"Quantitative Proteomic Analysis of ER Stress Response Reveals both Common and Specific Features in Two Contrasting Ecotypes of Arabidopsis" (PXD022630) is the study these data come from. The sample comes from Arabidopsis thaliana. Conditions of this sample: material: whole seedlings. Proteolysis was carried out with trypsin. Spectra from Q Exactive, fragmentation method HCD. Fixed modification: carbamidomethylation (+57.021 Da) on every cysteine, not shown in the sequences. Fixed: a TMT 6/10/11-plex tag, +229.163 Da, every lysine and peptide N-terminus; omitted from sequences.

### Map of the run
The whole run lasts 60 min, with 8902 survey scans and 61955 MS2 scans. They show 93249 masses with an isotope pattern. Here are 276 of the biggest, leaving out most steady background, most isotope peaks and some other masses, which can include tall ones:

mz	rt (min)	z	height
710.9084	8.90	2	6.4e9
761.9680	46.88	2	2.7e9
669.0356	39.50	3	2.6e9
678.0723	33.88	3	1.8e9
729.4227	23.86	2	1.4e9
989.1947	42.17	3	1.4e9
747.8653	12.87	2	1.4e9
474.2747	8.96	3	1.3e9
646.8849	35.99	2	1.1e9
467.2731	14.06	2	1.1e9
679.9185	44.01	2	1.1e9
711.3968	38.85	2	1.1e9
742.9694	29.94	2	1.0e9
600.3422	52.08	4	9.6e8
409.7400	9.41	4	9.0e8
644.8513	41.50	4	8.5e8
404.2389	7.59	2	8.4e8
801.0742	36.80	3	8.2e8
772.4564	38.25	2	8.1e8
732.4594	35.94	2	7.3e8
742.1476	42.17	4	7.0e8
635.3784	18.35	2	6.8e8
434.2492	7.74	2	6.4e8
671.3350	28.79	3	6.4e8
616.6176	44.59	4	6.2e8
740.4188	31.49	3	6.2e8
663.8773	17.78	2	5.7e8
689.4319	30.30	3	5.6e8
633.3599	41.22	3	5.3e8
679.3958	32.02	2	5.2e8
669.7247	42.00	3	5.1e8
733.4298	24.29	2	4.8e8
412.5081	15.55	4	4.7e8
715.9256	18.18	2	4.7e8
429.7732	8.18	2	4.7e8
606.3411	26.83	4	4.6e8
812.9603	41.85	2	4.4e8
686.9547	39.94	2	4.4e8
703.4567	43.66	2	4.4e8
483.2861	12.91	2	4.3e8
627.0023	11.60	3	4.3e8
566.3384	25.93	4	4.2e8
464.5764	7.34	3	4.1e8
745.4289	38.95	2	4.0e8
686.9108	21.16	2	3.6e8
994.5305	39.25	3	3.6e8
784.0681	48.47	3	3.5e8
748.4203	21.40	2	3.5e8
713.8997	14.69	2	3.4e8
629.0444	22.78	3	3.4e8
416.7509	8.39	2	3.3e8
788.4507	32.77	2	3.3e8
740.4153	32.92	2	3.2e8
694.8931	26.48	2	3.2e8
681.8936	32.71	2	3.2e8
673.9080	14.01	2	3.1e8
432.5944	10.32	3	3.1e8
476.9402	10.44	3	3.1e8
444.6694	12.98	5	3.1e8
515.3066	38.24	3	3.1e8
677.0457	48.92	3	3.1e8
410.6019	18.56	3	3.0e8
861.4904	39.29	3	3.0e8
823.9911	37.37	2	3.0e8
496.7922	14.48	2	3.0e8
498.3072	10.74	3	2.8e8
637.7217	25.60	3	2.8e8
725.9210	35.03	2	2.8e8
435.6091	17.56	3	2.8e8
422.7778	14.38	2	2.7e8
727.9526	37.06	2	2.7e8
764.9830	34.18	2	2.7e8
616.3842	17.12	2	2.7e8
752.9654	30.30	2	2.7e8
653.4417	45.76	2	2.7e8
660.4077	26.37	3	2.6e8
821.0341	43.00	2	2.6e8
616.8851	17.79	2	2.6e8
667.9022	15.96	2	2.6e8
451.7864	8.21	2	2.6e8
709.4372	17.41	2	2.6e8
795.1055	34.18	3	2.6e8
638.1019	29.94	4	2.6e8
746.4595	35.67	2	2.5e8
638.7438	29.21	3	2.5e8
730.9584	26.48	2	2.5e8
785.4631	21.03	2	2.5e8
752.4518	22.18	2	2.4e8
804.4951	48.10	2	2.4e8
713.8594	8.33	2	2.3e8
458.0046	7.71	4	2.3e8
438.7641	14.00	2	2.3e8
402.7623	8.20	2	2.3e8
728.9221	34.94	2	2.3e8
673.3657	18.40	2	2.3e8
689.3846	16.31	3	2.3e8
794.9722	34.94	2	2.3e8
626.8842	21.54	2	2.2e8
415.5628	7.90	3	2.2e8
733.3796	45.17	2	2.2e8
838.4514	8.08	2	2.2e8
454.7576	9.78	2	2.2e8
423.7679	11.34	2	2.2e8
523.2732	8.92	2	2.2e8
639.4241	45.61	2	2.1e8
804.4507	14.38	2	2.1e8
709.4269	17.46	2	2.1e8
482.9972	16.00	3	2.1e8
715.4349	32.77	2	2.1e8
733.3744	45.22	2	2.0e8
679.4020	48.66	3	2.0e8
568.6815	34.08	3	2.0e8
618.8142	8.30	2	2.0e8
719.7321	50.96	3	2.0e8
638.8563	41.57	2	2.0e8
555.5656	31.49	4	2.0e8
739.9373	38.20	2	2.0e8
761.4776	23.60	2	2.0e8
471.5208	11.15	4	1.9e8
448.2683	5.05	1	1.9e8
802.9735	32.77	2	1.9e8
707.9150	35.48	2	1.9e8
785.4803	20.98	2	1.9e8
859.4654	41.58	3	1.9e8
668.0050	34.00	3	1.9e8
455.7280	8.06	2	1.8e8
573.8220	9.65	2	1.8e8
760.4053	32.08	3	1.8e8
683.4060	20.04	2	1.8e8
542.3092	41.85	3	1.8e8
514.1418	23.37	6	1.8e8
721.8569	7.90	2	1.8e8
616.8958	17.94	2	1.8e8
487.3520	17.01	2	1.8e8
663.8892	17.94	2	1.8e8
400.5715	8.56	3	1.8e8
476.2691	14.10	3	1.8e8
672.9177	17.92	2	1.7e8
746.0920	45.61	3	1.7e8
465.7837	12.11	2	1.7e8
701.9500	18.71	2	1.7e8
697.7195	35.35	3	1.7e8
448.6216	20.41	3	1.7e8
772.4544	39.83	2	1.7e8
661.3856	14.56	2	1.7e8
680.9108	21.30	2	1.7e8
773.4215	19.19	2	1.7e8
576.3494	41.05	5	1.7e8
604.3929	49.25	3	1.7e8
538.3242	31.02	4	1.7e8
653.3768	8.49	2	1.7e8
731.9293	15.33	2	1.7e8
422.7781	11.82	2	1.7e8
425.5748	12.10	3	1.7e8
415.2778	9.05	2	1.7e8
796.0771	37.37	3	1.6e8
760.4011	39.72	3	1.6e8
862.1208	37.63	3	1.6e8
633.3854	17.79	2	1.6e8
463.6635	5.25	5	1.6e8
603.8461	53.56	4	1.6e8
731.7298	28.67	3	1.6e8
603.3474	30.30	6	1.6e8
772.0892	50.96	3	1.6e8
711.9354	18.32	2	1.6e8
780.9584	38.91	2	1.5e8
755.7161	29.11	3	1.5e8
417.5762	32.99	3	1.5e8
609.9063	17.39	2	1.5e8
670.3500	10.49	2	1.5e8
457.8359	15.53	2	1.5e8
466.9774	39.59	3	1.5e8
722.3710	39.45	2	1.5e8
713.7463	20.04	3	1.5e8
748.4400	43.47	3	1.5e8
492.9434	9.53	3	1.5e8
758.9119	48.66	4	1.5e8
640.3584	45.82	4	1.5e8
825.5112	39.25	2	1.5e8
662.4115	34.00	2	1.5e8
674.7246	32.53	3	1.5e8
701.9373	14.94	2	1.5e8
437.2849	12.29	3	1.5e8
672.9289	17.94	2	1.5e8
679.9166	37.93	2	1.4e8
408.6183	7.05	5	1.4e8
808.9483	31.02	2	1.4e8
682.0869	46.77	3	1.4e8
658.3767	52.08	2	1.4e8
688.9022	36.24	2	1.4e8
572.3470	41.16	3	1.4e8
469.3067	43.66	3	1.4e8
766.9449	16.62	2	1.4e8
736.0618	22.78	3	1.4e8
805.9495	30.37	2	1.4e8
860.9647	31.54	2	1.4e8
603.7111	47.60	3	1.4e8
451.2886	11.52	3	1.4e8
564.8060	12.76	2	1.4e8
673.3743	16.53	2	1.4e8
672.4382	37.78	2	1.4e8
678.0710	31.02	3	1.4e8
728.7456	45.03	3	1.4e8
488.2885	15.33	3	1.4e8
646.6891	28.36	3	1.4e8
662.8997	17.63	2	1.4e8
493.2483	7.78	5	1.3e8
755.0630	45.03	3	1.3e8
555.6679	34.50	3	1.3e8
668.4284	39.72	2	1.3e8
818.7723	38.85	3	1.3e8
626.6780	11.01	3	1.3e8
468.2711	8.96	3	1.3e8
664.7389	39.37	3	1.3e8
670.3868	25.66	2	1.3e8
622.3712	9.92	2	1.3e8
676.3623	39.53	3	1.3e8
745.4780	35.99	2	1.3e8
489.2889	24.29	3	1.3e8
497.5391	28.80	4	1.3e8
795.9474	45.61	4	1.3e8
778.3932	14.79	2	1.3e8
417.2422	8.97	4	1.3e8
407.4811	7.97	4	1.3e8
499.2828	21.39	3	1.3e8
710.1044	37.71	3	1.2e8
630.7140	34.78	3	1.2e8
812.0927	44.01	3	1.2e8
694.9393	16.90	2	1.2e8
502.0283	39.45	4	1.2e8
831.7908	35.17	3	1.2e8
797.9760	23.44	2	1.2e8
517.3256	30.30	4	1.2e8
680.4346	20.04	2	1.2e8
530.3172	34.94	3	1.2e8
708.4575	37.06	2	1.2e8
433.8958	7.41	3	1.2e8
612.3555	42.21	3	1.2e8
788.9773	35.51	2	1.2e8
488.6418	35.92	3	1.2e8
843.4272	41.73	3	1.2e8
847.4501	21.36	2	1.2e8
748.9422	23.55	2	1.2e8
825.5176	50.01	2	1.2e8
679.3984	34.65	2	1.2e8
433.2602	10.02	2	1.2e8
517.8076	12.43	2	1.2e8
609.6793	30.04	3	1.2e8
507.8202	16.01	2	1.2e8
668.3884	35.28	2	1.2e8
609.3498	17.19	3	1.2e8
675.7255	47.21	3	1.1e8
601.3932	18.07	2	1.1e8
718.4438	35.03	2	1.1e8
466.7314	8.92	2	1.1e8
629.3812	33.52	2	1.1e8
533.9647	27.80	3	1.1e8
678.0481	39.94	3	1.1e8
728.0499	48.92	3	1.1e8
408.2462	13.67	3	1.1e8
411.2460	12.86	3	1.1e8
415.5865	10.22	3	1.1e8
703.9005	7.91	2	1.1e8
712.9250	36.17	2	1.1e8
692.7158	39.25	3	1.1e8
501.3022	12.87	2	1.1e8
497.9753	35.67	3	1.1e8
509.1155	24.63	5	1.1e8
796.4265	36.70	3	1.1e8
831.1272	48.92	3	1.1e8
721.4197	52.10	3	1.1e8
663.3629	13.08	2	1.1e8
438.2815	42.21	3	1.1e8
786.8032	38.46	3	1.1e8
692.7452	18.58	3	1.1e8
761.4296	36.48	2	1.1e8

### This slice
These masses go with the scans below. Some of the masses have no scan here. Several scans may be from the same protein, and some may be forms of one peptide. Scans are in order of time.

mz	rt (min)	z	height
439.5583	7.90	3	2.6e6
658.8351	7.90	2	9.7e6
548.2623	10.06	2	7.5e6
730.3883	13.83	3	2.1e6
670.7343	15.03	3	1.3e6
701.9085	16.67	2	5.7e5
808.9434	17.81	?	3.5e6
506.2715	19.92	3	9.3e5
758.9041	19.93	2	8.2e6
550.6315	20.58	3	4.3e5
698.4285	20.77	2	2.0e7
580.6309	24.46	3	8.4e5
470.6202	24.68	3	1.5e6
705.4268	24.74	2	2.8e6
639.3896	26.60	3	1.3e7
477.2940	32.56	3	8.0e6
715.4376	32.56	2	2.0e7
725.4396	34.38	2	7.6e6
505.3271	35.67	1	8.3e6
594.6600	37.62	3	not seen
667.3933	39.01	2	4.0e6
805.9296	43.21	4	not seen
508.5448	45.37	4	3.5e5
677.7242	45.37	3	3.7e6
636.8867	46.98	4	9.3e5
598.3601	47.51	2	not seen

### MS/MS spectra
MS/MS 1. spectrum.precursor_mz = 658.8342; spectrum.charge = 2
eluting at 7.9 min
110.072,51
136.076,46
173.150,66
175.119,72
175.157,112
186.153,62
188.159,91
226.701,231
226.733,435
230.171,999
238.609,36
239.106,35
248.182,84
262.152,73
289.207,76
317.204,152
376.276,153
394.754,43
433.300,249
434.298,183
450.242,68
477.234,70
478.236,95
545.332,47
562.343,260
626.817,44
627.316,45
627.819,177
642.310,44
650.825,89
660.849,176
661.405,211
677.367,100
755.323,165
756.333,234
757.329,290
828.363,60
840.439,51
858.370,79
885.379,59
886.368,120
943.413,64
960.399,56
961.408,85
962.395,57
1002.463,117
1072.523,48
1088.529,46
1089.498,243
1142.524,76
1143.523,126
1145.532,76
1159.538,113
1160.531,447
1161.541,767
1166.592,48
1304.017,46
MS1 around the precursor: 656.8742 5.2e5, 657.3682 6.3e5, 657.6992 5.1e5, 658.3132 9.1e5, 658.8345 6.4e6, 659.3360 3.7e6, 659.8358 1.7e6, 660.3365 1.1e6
Sequences that fit:
- SCYDEGK | 0.90
Fragment annotation: 136.08 [imm Y]; 230.17 [tag ion]; 289.21 [a1]; 317.20 [b1]; 376.28 [y1]; 433.30 [y2]; 477.23 [b2]; 562.34 [y3]; 677.37 [y4]; 755.32 [b4]; 840.44 [y5]

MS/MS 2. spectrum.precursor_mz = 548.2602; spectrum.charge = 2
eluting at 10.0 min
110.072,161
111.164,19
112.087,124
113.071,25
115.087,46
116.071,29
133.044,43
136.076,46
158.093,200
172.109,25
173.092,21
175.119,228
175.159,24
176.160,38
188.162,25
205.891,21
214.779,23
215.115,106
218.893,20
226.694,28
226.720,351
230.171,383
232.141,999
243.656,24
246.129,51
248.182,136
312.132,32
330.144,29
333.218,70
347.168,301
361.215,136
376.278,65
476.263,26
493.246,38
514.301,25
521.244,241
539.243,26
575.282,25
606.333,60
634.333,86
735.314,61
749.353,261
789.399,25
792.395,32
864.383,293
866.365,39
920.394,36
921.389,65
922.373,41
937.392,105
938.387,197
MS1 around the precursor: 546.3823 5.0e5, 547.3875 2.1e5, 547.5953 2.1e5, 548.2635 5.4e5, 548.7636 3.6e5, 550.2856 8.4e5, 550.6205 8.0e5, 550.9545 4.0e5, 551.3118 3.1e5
Sequences that fit:
- MCLDDGR | 0.45
- MCIDDGR | 0.45
Leucine and isoleucine cannot be told apart here.
Fragment annotation (top candidate): 112.09 [imm R-NH3]; 133.04 [imm C(cam)]; 158.09 [y1-NH3]; 175.12 [y1]; 215.12 [y2-NH3]; 230.17 [tag ion]; 232.14 [y2]; 330.14 [y3-NH3]; 333.22 [a1]; 347.17 [y3]; 361.22 [b1]; 493.25 [a2]; 521.24 [b2]; 575.28 [y5]; 606.33 [a3]; 634.33 [b3]; 735.31 [y6]; 749.35 [b4]; 864.38 [b5]

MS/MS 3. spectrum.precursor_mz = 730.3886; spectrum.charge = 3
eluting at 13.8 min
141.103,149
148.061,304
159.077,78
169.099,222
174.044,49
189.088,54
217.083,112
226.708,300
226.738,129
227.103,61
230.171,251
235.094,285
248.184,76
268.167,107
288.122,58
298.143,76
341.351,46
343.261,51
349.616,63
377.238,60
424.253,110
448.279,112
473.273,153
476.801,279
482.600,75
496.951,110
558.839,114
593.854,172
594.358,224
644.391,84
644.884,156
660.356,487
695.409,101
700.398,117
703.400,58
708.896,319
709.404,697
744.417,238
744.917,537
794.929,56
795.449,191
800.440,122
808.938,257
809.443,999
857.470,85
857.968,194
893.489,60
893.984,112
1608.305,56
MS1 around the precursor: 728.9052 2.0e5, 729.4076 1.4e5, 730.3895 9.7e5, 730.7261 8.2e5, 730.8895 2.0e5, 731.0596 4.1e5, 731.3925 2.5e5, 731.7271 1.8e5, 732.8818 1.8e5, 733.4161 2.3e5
Sequences that fit:
- IKHDYATEAEPAVASE | 0.90
Fragment annotation: 148.06 [y1]; 217.08 [y2-H2O]; 230.17 [tag ion]; 235.09 [y2]; 268.17 [internal PAV]; 288.12 [y3-H2O]; 298.14 [internal AEP]; 343.26 [b1]; 476.80 [b4++]; 593.85 [b6++]; 594.36 [b6++ iso1]; 644.39 [b7++]; 700.40 [b8-NH3++]; 708.90 [b8++]; 744.42 [b9++]; 800.44 [b10-NH3++]; 808.94 [b10++]; 857.47 [b11++]

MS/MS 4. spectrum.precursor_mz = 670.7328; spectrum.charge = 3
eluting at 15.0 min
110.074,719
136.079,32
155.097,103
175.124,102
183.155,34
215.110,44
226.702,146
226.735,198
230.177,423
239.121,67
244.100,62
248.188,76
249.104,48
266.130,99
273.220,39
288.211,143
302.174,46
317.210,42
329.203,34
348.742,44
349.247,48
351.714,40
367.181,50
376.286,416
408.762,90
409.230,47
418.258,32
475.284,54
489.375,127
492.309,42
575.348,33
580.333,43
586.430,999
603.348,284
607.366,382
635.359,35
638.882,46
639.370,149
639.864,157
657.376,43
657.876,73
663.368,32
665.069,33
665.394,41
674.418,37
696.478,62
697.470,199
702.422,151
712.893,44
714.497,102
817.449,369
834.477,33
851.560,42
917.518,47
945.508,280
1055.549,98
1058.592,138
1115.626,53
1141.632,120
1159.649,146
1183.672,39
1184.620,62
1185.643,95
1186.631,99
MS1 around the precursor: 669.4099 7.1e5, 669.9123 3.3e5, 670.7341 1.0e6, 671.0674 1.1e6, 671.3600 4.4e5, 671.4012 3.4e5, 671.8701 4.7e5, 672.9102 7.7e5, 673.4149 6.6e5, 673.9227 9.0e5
Sequences that fit:
- STGQVDQLTHQPIK | 0.99
Fragment annotation: 110.07 [imm H]; 215.11 [internal VD]; 230.18 [tag ion]; 239.12 [internal TH]; 244.10 [internal DQ]; 266.13 [internal HQ]; 317.21 [b1]; 367.18 [internal THQ]; 376.29 [y1]; 418.26 [b2]; 475.28 [b3]; 489.38 [y2]; 575.35 [a4]; 586.43 [y3]; 603.35 [b4]; 639.86 [b10-H2O++]; 665.07 [prec-NH3+++]; 665.39 [prec-NH3+++ iso1]; 674.42 [a5]; 696.48 [y4-H2O]; 697.47 [y4-NH3]; 702.42 [b5]; 712.89 [b11++]; 714.50 [y4]; 817.45 [b6]; 851.56 [y5]; 917.52 [a7]; 945.51 [b7]; 1058.59 [b8]; 1141.63 [b9-H2O]; 1159.65 [b9]

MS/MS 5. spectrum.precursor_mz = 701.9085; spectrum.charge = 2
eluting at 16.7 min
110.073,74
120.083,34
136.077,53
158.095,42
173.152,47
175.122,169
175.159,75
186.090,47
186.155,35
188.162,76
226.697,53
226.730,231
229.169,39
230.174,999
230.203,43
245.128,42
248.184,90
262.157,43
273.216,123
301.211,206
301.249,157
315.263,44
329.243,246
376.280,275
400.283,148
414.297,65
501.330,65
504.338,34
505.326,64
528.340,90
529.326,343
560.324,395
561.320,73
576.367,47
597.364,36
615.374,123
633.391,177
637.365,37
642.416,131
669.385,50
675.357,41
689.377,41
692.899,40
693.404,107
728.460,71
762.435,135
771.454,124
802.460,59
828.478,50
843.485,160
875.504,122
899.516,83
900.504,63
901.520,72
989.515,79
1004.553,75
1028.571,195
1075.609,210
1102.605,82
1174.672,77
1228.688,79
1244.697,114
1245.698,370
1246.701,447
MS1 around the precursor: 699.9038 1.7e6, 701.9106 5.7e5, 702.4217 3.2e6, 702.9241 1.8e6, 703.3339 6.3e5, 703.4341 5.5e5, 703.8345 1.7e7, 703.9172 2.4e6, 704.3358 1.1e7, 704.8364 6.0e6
Sequences that fit:
- ALNSIDGQISR | 0.99
Fragment annotation: 158.10 [y1-NH3]; 175.12 [y1]; 230.17 [tag ion]; 245.13 [y2-NH3]; 262.16 [y2]; 273.22 [a1]; 301.21 [b1]; 414.30 [b2]; 528.34 [b3]; 560.32 [y5]; 561.32 [y5 iso1]; 597.36 [b4-H2O]; 615.37 [b4]; 675.36 [y6]; 692.90 [prec-H2O++]; 728.46 [b5]; 843.49 [b6]; 900.50 [b7]; 901.52 [b7 iso1]; 989.52 [y9]; 1028.57 [b8]; 1102.61 [y10]; 1228.69 [b10]
Likely co-fragmented peptide: VAEIEGAEK, 2+, precursor 702.42. Ions: 376.28 [y1]; 400.28 [b2]; 505.33 [y2]; 529.33 [b3]; 576.37 [y3]; 633.39 [y4]; 642.42 [b4]; 762.44 [y5]; 771.45 [b5]; 828.48 [b6]; 875.50 [y6]; 899.52 [b7]; 1004.55 [y7]; 1075.61 [y8]

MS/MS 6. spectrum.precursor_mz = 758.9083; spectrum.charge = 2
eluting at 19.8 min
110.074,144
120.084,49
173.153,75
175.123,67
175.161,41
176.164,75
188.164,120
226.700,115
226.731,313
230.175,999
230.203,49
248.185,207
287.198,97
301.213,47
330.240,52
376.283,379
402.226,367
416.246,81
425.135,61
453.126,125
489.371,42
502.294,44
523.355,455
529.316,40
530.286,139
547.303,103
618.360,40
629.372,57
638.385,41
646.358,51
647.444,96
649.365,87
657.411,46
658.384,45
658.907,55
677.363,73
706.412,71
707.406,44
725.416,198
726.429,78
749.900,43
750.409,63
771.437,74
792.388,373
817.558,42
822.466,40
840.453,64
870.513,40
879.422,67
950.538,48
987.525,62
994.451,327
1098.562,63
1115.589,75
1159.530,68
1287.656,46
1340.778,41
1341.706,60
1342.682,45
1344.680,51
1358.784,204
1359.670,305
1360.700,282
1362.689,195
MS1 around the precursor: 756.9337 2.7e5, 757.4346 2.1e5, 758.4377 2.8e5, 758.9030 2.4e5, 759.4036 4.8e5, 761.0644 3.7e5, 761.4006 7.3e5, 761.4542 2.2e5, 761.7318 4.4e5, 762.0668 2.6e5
Sequences that fit:
- GDQFDSDFK | 0.90
Fragment annotation: 120.08 [imm F]; 230.18 [tag ion]; 287.20 [b1]; 376.28 [y1]; 402.23 [b2]; 502.29 [a3]; 523.36 [y2]; 530.29 [b3]; 638.39 [y3]; 649.37 [a4]; 677.36 [b4]; 707.41 [y4-H2O]; 725.42 [y4]; 726.43 [y4 iso1]; 749.90 [prec-H2O++]; 750.41 [prec-H2O++ iso1]; 792.39 [b5]; 840.45 [y5]; 879.42 [b6]; 987.53 [y6]; 994.45 [b7]; 1098.56 [y7-NH3]; 1115.59 [y7]

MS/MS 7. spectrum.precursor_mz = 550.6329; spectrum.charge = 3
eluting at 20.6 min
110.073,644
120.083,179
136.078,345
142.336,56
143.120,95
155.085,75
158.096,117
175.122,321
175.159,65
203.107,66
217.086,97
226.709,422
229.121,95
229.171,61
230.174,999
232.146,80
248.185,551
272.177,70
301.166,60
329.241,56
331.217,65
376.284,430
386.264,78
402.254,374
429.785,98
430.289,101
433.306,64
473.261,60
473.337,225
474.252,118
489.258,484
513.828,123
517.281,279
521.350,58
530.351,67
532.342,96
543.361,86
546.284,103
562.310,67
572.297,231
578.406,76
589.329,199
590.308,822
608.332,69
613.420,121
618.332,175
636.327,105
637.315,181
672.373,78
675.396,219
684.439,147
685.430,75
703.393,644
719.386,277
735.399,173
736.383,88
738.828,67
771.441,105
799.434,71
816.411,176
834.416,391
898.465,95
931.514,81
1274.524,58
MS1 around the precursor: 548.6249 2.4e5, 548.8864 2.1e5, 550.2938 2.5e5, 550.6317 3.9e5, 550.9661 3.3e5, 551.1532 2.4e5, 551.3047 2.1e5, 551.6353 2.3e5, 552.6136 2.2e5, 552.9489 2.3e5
Sequences that fit:
- GSDTLLDTTDAVGR | 0.99
Fragment annotation: 158.10 [y1-NH3]; 175.12 [y1]; 230.17 [tag ion]; 232.15 [y2]; 331.22 [y3]; 402.25 [y4]; 474.25 [y9++]; 489.26 [b3]; 517.28 [y5]; 562.31 [a4]; 572.30 [b4-H2O]; 590.31 [b4]; 618.33 [y6]; 675.40 [a5]; 703.39 [b5]; 719.39 [y7]; 816.41 [y8-H2O]; 834.42 [y8]; 931.51 [b7]

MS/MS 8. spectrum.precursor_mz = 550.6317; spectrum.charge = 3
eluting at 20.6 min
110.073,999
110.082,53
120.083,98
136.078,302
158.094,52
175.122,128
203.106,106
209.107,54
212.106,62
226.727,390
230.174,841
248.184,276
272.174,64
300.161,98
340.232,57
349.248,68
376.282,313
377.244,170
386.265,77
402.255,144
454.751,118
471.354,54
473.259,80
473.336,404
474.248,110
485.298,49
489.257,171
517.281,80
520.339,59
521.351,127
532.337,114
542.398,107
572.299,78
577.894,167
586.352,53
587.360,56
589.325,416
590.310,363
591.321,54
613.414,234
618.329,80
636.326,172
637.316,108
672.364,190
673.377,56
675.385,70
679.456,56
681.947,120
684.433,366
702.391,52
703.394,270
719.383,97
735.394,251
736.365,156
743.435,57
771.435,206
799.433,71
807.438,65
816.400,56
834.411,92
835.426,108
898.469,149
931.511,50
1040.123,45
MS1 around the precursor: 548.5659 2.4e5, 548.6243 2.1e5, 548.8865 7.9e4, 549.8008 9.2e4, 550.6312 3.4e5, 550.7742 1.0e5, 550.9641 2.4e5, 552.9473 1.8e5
Same precursor as scan 7 and at about the same time. Recurring here: that scan's b7, y1, y4, y5, y6, y7, y8 and y9++.
Sequences that fit:
- GSDTLLDTTDAVGR | 0.99
Fragment annotation: 158.09 [y1-NH3]; 175.12 [y1]; 230.17 [tag ion]; 402.26 [y4]; 474.25 [y9++]; 489.26 [b3]; 517.28 [y5]; 572.30 [b4-H2O]; 590.31 [b4]; 591.32 [b4 iso1]; 618.33 [y6]; 703.39 [b5]; 719.38 [y7]; 816.40 [y8-H2O]; 834.41 [y8]; 931.51 [b7]
Likely co-fragmented peptide: FPDM[Oxidation]VHALKPNPK, 4+, precursor 550.08. Ions: 376.28 [y1]; 473.34 [y2]; 589.33 [b3]; 684.43 [y4]; 736.37 [b4]; 835.43 [b5]

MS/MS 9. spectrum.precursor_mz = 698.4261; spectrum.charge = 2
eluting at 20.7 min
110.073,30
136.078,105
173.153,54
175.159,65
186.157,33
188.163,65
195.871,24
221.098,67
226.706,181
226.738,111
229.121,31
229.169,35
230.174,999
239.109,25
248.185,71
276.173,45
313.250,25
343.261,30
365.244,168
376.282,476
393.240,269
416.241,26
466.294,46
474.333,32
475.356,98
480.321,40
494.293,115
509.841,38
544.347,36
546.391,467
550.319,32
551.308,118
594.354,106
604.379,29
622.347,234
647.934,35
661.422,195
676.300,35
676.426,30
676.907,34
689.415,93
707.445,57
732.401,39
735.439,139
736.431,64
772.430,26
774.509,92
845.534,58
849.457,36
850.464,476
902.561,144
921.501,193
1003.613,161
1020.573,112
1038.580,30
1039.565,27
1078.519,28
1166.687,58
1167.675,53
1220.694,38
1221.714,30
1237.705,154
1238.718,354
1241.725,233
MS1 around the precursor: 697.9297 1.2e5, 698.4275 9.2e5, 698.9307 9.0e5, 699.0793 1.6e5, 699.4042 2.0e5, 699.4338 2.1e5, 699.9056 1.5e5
Sequences that fit:
- YTGAIDAVK | 0.99
Fragment annotation: 136.08 [imm Y]; 229.12 [internal ID]; 230.17 [tag ion]; 365.24 [a1]; 376.28 [y1]; 393.24 [b1]; 466.29 [a2]; 475.36 [y2]; 494.29 [b2]; 546.39 [y3]; 551.31 [b3]; 594.35 [a4]; 622.35 [b4]; 661.42 [y4]; 689.42 [prec-H2O++]; 707.45 [a5]; 735.44 [b5]; 736.43 [b5 iso1]; 774.51 [y5]; 845.53 [y6]; 850.46 [b6]; 902.56 [y7]; 921.50 [b7]; 1003.61 [y8]; 1020.57 [b8]

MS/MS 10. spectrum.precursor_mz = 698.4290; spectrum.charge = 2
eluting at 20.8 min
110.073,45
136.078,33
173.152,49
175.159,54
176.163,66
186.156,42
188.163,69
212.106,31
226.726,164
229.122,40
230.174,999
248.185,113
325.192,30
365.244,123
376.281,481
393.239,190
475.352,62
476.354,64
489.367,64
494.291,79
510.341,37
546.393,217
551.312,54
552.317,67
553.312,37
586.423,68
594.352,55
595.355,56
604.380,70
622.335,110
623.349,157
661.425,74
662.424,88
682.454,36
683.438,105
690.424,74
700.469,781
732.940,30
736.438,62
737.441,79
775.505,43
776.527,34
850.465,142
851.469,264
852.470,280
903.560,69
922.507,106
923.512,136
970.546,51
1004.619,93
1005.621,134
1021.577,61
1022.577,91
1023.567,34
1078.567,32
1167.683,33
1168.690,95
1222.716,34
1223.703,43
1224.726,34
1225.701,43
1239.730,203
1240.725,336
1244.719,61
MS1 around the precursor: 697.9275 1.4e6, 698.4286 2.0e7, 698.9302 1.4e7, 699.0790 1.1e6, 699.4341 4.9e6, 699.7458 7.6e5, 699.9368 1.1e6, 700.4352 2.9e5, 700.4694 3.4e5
The same precursor as scan 9 and at about the same time. The peaks in common include that scan's b1, b2, b3, b6, y1, y2, y3 and y4.
Sequences that fit:
- YTGAIDAVK | 0.99
Fragment annotation: 136.08 [imm Y]; 230.17 [tag ion]; 365.24 [a1]; 376.28 [y1]; 393.24 [b1]; 475.35 [y2]; 494.29 [b2]; 546.39 [y3]; 551.31 [b3]; 661.43 [y4]; 850.47 [b6]

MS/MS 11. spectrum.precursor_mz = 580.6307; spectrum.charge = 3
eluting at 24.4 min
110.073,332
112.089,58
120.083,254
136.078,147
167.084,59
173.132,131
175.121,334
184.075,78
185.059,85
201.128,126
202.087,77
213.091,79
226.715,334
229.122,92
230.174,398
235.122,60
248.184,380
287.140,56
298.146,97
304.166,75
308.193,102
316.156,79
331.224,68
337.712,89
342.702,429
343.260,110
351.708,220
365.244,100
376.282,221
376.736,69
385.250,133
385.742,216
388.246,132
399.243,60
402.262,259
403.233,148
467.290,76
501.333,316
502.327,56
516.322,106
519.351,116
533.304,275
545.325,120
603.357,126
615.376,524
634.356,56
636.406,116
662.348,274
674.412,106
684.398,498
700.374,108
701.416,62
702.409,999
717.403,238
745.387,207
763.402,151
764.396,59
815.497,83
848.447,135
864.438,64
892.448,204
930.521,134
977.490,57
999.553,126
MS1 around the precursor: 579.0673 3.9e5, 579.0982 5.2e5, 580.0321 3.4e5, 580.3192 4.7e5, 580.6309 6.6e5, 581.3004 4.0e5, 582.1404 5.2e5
Sequences that fit:
- TAMETEMNSIVER | 0.99
Fragment annotation: 112.09 [imm R-NH3]; 175.12 [y1]; 230.17 [tag ion]; 287.14 [y2-NH3]; 304.17 [y2]; 331.22 [b1]; 402.26 [b2]; 403.23 [y3]; 516.32 [y4]; 533.30 [b3]; 603.36 [y5]; 634.36 [a4]; 662.35 [b4]; 700.37 [y6-NH3]; 717.40 [y6]; 745.39 [b5-H2O]; 763.40 [b5]; 764.40 [b5 iso1]; 848.45 [y7]; 864.44 [a6]; 892.45 [b6]; 977.49 [y8]

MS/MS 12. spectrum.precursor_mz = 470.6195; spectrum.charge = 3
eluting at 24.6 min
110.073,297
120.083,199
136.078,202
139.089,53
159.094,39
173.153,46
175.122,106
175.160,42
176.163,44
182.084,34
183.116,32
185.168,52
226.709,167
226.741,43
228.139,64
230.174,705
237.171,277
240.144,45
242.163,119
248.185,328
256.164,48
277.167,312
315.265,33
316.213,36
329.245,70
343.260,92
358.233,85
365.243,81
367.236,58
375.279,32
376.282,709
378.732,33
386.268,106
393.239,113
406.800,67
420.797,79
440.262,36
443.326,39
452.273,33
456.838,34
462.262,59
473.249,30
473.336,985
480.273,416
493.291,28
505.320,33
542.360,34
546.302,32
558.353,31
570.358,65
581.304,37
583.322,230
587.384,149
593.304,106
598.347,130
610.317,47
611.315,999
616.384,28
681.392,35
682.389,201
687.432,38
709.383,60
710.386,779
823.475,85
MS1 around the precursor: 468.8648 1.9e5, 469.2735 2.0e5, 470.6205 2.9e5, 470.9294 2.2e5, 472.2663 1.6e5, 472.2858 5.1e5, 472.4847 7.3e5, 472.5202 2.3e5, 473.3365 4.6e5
Sequences that fit:
- YSMVINPK | 0.95
Fragment annotation: 136.08 [imm Y]; 228.14 [internal IN]; 230.17 [tag ion]; 237.17 [y2++]; 365.24 [a1]; 376.28 [y1]; 393.24 [b1]; 452.27 [a2]; 462.26 [b2-H2O]; 473.34 [y2]; 480.27 [b2]; 570.36 [y3-NH3]; 583.32 [a3]; 587.38 [y3]; 593.30 [b3-H2O]; 611.32 [b3]; 682.39 [a4]; 710.39 [b4]; 823.48 [b5]

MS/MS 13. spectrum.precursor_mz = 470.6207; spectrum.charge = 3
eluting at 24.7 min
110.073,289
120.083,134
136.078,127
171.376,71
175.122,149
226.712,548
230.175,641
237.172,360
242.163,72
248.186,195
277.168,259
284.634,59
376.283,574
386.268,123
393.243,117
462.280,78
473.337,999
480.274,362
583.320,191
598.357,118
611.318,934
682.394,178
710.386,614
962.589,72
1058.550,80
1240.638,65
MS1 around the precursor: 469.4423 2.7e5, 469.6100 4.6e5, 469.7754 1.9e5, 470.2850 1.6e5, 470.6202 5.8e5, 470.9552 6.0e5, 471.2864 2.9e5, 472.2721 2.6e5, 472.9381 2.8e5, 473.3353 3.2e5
Same precursor as scan 12 and at about the same time. Shared peaks include scan 12's b1, b2, b3, b4, y1, y2 and y2++.
Sequences that fit:
- YSMVINPK | 0.95
Fragment annotation: 136.08 [imm Y]; 230.18 [tag ion]; 237.17 [y2++]; 376.28 [y1]; 393.24 [b1]; 473.34 [y2]; 480.27 [b2]; 583.32 [a3]; 611.32 [b3]; 682.39 [a4]; 710.39 [b4]

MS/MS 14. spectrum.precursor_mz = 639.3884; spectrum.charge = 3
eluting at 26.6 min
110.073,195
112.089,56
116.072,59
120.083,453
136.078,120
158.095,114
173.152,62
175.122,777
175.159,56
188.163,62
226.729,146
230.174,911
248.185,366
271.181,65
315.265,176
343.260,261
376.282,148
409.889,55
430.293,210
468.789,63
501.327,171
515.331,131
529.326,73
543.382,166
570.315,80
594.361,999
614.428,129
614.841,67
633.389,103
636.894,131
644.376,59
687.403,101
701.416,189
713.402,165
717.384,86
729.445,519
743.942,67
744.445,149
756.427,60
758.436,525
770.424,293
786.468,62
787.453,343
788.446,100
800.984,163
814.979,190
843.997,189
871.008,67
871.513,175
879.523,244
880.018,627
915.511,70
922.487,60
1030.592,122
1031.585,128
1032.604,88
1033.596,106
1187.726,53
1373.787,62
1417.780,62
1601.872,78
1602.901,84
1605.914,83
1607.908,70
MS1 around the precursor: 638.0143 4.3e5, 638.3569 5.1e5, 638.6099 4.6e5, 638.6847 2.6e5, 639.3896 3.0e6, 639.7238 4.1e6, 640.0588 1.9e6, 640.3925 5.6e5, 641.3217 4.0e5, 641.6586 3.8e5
Sequences that fit:
- LSLADGEKENLIR | 0.99
Fragment annotation: 112.09 [imm R-NH3]; 158.10 [y1-NH3]; 175.12 [y1]; 230.17 [tag ion]; 271.18 [y2-NH3]; 315.27 [a1]; 343.26 [b1]; 430.29 [b2]; 501.33 [y6++]; 515.33 [y4]; 543.38 [b3]; 594.36 [y8++]; 614.43 [b4]; 633.39 [prec-H2O+++]; 636.89 [b8++]; 644.38 [y5]; 687.40 [y10++]; 701.42 [b9++]; 729.45 [b5]; 743.94 [y11++]; 758.44 [b10++]; 786.47 [b6]; 787.45 [y12++]; 814.98 [b11++]; 871.51 [b12++]; 915.51 [b7]; 1187.73 [y8]; 1373.79 [y10]

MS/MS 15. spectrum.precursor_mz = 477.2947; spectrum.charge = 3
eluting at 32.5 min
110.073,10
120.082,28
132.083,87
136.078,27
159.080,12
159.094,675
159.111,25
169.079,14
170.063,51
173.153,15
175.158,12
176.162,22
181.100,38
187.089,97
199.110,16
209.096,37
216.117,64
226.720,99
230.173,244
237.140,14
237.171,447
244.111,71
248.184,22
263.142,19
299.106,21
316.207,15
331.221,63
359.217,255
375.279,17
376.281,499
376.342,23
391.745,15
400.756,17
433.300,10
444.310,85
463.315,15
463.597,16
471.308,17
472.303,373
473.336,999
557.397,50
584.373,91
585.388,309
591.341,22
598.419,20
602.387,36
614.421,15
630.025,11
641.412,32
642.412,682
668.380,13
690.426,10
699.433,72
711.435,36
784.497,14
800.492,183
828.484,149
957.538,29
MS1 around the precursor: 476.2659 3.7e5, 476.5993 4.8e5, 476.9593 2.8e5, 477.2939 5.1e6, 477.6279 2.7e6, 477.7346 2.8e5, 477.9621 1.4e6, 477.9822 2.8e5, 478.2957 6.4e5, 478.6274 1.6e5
Sequences that fit:
- ELLGWEPK | 0.99
Fragment annotation: 159.09 [imm W]; 216.12 [internal GW-CO]; 230.17 [tag ion]; 237.17 [y2++]; 244.11 [internal GW]; 331.22 [a1]; 359.22 [b1]; 376.28 [y1]; 444.31 [a2]; 472.30 [b2]; 473.34 [y2]; 557.40 [a3]; 584.37 [y3-H2O]; 585.39 [b3]; 614.42 [a4]; 642.41 [b4]; 957.54 [b6]

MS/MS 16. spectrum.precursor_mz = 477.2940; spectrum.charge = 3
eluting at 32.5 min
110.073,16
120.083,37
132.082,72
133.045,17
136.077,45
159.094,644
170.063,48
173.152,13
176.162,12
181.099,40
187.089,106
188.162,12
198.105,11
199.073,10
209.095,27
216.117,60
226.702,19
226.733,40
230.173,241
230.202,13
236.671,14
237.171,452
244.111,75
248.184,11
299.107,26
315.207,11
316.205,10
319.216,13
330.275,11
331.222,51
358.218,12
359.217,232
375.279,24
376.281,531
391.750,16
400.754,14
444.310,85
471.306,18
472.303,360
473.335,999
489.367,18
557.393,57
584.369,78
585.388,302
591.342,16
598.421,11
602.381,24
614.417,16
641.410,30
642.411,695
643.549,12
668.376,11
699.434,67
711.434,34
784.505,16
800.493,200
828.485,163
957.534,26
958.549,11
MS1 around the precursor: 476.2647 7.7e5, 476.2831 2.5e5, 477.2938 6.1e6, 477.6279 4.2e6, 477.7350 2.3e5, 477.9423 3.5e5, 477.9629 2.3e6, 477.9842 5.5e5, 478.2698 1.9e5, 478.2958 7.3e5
Same precursor as scan 15 and at about the same time. Recurring here: that scan's b1, b2, b3, b4, b6, y1, y2 and y2++.
Sequences that fit:
- ELLGWEPK | 0.99
Fragment annotation: 159.09 [imm W]; 216.12 [internal GW-CO]; 230.17 [tag ion]; 237.17 [y2++]; 244.11 [internal GW]; 331.22 [a1]; 359.22 [b1]; 376.28 [y1]; 444.31 [a2]; 472.30 [b2]; 473.34 [y2]; 557.39 [a3]; 584.37 [y3-H2O]; 585.39 [b3]; 602.38 [y3]; 614.42 [a4]; 642.41 [b4]; 800.49 [a5]; 828.49 [b5]; 957.53 [b6]; 958.55 [b6 iso1]

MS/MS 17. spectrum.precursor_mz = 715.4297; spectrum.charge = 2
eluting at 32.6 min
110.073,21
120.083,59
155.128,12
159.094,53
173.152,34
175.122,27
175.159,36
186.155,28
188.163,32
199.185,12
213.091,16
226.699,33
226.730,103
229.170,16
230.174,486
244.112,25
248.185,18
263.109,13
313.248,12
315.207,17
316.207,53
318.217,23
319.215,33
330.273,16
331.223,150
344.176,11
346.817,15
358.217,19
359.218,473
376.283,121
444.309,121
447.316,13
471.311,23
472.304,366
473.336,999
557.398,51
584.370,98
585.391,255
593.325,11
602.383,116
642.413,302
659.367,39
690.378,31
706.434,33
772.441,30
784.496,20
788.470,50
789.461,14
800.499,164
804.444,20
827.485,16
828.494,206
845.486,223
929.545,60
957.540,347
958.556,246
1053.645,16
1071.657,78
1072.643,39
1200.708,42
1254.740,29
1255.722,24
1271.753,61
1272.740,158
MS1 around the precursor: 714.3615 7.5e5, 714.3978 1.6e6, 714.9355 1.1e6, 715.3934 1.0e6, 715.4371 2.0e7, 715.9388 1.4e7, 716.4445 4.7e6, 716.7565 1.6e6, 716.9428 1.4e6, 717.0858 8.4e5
Same neutral mass as scan 16, in a different charge state and at about the same time. Recurring here: scan 16's b2, b3, b4, b5, b6, y1, y2 and y3.
Sequences that fit:
- ELLGWEPK | 0.99
Fragment annotation: 159.09 [imm W]; 230.17 [tag ion]; 244.11 [internal GW]; 331.22 [a1]; 359.22 [b1]; 376.28 [y1]; 444.31 [a2]; 472.30 [b2]; 473.34 [y2]; 557.40 [a3]; 584.37 [y3-H2O]; 585.39 [b3]; 602.38 [y3]; 642.41 [b4]; 706.43 [prec-H2O++]; 788.47 [y4]; 789.46 [y4 iso1]; 800.50 [a5]; 828.49 [b5]; 845.49 [y5]; 929.55 [a6]; 957.54 [b6]; 958.56 [b6 iso1]; 1053.65 [y7-H2O]; 1071.66 [y7]; 1072.64 [y7 iso1]

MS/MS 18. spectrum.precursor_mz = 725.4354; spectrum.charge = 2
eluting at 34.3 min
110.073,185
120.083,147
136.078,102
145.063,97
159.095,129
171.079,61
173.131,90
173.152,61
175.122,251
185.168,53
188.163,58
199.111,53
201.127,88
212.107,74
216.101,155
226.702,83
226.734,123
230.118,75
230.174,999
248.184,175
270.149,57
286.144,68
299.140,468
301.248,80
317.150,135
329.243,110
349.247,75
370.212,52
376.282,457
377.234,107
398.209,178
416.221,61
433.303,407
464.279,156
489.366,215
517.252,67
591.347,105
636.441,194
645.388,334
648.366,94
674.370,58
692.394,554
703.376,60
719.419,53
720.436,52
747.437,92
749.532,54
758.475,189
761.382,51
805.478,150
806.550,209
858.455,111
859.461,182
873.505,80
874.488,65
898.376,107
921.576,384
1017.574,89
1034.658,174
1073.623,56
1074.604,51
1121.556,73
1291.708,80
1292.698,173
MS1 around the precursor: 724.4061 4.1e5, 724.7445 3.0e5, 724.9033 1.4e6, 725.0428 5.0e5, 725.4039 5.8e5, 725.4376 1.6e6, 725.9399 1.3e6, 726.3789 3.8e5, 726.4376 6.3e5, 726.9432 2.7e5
Sequences that fit:
- FSIDLPDGK | 0.99
Fragment annotation: 120.08 [imm F]; 230.17 [tag ion]; 349.25 [a1]; 376.28 [y1]; 433.30 [y2]; 464.28 [b2]; 645.39 [y4]; 692.39 [b4]; 758.48 [y5]; 805.48 [b5]; 873.51 [y6]; 1017.57 [b7]; 1073.62 [y8]

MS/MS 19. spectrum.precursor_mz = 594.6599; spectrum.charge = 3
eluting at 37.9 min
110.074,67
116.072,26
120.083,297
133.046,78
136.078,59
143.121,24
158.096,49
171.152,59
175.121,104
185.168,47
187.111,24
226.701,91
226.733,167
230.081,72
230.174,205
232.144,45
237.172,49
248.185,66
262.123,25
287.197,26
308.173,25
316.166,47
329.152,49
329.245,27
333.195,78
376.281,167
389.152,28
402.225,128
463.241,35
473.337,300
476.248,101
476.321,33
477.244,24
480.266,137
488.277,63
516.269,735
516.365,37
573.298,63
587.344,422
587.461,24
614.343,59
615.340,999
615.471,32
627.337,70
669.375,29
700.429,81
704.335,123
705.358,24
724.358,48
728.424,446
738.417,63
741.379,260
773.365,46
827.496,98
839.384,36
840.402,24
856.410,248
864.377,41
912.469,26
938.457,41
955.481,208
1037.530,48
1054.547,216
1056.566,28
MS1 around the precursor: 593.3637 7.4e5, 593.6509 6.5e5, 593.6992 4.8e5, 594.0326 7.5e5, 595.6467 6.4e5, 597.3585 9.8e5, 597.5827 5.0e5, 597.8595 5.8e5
Sequences that fit:
- GDNVIVVDNFFTGR | 0.99
Fragment annotation: 120.08 [imm F]; 158.10 [y1-NH3]; 175.12 [y1]; 230.08 [internal DN]; 230.17 [tag ion]; 232.14 [y2]; 262.12 [internal NF]; 287.20 [b1]; 316.17 [y3-NH3]; 329.15 [internal DNV]; 333.20 [y3]; 402.23 [b2]; 463.24 [y4-NH3]; 480.27 [y4]; 488.28 [a3]; 516.27 [b3]; 587.34 [a4]; 615.34 [b4]; 627.34 [y5]; 700.43 [a5]; 724.36 [y6-NH3]; 728.42 [b5]; 741.38 [y6]; 827.50 [b6]; 839.38 [y7-NH3]; 856.41 [y7]; 938.46 [y8-NH3]; 955.48 [y8]; 1037.53 [y9-NH3]; 1054.55 [y9]

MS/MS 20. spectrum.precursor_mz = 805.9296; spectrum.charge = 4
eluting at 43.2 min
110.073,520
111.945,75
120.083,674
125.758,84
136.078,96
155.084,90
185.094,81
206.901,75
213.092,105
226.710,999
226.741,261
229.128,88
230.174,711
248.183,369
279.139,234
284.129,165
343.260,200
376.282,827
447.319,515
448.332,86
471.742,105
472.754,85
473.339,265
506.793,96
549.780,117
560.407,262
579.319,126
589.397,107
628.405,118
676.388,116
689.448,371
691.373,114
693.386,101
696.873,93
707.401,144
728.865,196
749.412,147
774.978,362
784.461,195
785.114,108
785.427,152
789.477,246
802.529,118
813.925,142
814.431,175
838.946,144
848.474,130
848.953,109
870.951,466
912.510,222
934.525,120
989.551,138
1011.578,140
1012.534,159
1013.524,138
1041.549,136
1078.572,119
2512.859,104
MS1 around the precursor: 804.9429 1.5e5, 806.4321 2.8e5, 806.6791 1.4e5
Sequences that fit:
- LM[Oxidation]EGEHVGPFNLGNPGEFTM[Oxidation]LELAK | 0.99
Fragment annotation: 110.07 [imm H]; 120.08 [imm F]; 230.17 [tag ion]; 284.13 [internal PGE]; 343.26 [b1]; 376.28 [y1]; 447.32 [y2]; 471.74 [b6++]; 549.78 [b8++]; 560.41 [y3]; 676.39 [b4]; 689.45 [y4]; 728.87 [b11++]; 785.43 [b12++]; 802.53 [y5]; 813.93 [b13++]; 814.43 [b13++ iso1]; 870.95 [b14++]; 1012.53 [b17++]; 1013.52 [y16++]; 1041.55 [b7]

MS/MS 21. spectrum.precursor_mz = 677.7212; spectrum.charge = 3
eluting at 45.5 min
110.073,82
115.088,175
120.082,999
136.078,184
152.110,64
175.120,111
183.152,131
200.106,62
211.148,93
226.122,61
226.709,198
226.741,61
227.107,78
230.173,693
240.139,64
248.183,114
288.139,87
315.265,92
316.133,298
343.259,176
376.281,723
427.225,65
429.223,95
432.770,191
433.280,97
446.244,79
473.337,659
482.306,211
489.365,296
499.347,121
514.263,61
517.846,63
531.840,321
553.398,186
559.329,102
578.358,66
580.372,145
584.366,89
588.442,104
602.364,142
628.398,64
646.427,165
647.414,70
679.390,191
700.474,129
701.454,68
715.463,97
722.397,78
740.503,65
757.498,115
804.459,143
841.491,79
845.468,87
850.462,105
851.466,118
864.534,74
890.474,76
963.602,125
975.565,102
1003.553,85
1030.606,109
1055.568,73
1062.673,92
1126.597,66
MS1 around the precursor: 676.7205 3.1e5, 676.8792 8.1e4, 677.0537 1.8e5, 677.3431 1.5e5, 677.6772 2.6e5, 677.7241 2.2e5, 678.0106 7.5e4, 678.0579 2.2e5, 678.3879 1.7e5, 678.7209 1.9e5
Sequences that fit:
- LSYEQFGAFLGNVK | 0.85
Fragment annotation: 120.08 [imm F]; 136.08 [imm Y]; 230.17 [tag ion]; 315.27 [a1]; 343.26 [b1]; 376.28 [y1]; 628.40 [y4-H2O]; 722.40 [b4]; 850.46 [b5]

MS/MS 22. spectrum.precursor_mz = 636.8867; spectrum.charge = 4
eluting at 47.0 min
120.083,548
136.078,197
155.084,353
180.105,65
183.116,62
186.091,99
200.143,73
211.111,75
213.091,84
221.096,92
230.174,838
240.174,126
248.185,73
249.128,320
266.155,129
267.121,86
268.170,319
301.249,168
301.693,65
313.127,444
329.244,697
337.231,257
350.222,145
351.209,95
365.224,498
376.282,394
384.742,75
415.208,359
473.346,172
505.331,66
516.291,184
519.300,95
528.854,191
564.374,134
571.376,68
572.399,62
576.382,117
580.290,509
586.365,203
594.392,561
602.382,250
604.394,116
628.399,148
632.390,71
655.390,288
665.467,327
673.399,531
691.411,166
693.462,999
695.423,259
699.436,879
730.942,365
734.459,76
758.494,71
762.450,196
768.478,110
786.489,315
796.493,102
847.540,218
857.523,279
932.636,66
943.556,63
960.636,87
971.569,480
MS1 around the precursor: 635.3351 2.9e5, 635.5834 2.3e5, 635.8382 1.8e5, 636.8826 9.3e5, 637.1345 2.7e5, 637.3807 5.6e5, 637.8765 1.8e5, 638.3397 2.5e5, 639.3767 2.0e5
Sequences that fit:
- WGISIANIADFAKPPEK | 0.99
Fragment annotation: 120.08 [imm F]; 230.17 [tag ion]; 301.69 [y3++]; 350.22 [y4++]; 376.28 [y1]; 505.33 [y2]; 528.85 [y5++]; 564.37 [y6++]; 576.38 [internal FAK]; 586.37 [b3]; 602.38 [y3]; 632.39 [prec-H2O++++]; 655.39 [b4-H2O]; 673.40 [b4]; 691.41 [internal DFAK]; 695.42 [y8++]; 699.44 [y4]; 730.94 [y9++]; 758.49 [a5]; 768.48 [b5-H2O]; 786.49 [b5]; 857.52 [b6]; 971.57 [b7]

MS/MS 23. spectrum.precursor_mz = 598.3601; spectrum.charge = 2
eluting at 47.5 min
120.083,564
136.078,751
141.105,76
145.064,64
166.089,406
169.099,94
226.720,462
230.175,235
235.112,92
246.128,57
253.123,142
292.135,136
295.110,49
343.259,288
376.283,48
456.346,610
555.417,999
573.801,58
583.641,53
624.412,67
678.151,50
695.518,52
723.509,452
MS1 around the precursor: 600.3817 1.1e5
Sequences that fit:
- LLVPAYGSF | 0.99
Fragment annotation: 120.08 [imm F]; 136.08 [imm Y]; 141.11 [internal PA-CO]; 145.06 [internal GS]; 166.09 [y1]; 169.10 [internal PA]; 230.18 [tag ion]; 235.11 [y2-H2O]; 253.12 [y2]; 292.14 [y3-H2O]; 343.26 [b1]; 456.35 [b2]; 555.42 [b3]; 695.52 [a5]; 723.51 [b5]

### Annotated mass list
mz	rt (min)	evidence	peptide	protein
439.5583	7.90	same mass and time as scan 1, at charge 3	SCYDEGK	UXS4 (or a close relative)
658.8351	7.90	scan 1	SCYDEGK	UXS4 (or a close relative)
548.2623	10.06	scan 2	MCLDDGR (I or L uncertain)	UXS4 (or a close relative)
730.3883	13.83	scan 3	IKHDYATEAEPAVASE	MPC4
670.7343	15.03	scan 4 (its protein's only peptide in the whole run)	STGQVDQLTHQPIK	NRPA2 (rests on one peptide)
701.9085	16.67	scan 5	ALNSIDGQISR	EXO70B1
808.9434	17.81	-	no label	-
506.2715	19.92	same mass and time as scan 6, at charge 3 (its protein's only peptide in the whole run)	GDQFDSDFK	GSTZ1 (rests on one peptide)
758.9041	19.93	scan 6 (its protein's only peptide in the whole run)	GDQFDSDFK	GSTZ1 (rests on one peptide)
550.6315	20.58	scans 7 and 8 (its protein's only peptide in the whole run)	GSDTLLDTTDAVGR	CCZ1A (rests on one peptide)
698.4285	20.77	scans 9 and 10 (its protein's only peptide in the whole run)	YTGAIDAVK	BOU (rests on one peptide)
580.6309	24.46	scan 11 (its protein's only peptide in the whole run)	TAMETEMNSIVER	PDZ domain-containing protein (A0A654GC64) (rests on one peptide)
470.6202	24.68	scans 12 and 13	YSMVINPK	MPC4
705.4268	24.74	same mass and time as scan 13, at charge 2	YSMVINPK	MPC4
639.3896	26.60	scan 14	LSLADGEKENLIR	At4g15545-like C-terminal domain-containing protein (A0A178V5U8)
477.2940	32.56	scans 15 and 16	ELLGWEPK	UXS4 (or a close relative)
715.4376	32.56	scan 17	ELLGWEPK	UXS4 (or a close relative)
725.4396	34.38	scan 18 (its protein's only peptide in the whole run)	FSIDLPDGK	HGO (rests on one peptide)
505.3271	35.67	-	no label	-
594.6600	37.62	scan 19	GDNVIVVDNFFTGR	UXS4
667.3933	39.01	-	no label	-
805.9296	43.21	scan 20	LM[Oxidation]EGEHVGPFNLGNPGEFTM[Oxidation]LELAK	UXS4 (or a close relative)
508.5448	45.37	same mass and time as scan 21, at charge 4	LSYEQFGAFLGNVK	At4g15545-like C-terminal domain-containing protein (A0A178V5U8)
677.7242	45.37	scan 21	LSYEQFGAFLGNVK	At4g15545-like C-terminal domain-containing protein (A0A178V5U8)
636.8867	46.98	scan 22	WGISIANIADFAKPPEK	MPC4
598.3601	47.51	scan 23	LLVPAYGSF	EXO70B1

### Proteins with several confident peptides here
- Scans 1, 2, 15, 16, 17, 19 and 20: 5 peptides of UDP-glucuronic acid decarboxylase 4 (UXS4, Q8S8T4). These scans cover residues 144-157, 261-267, 298-304, 344-368 and 402-409 of its 443 residues. 4 of the peptides could also come from a close relative.
- Scans 3, 12, 13 and 22: 3 peptides of Mitochondrial pyruvate carrier 4 (MPC4, O49636). These scans cover residues 28-44, 63-70 and 93-108 of its 108 residues.
- Scans 5 and 23: 2 peptides of Exocyst complex component EXO70B1 (EXO70B1, Q9FGH9). These scans cover residues 64-74 and 575-583 of its 624 residues.
- Scans 14 and 21: 2 peptides of At4g15545-like C-terminal domain-containing protein (AXX17_At4g18180, A0A178V5U8). These scans cover residues 97-109 and 284-297 of its 337 residues.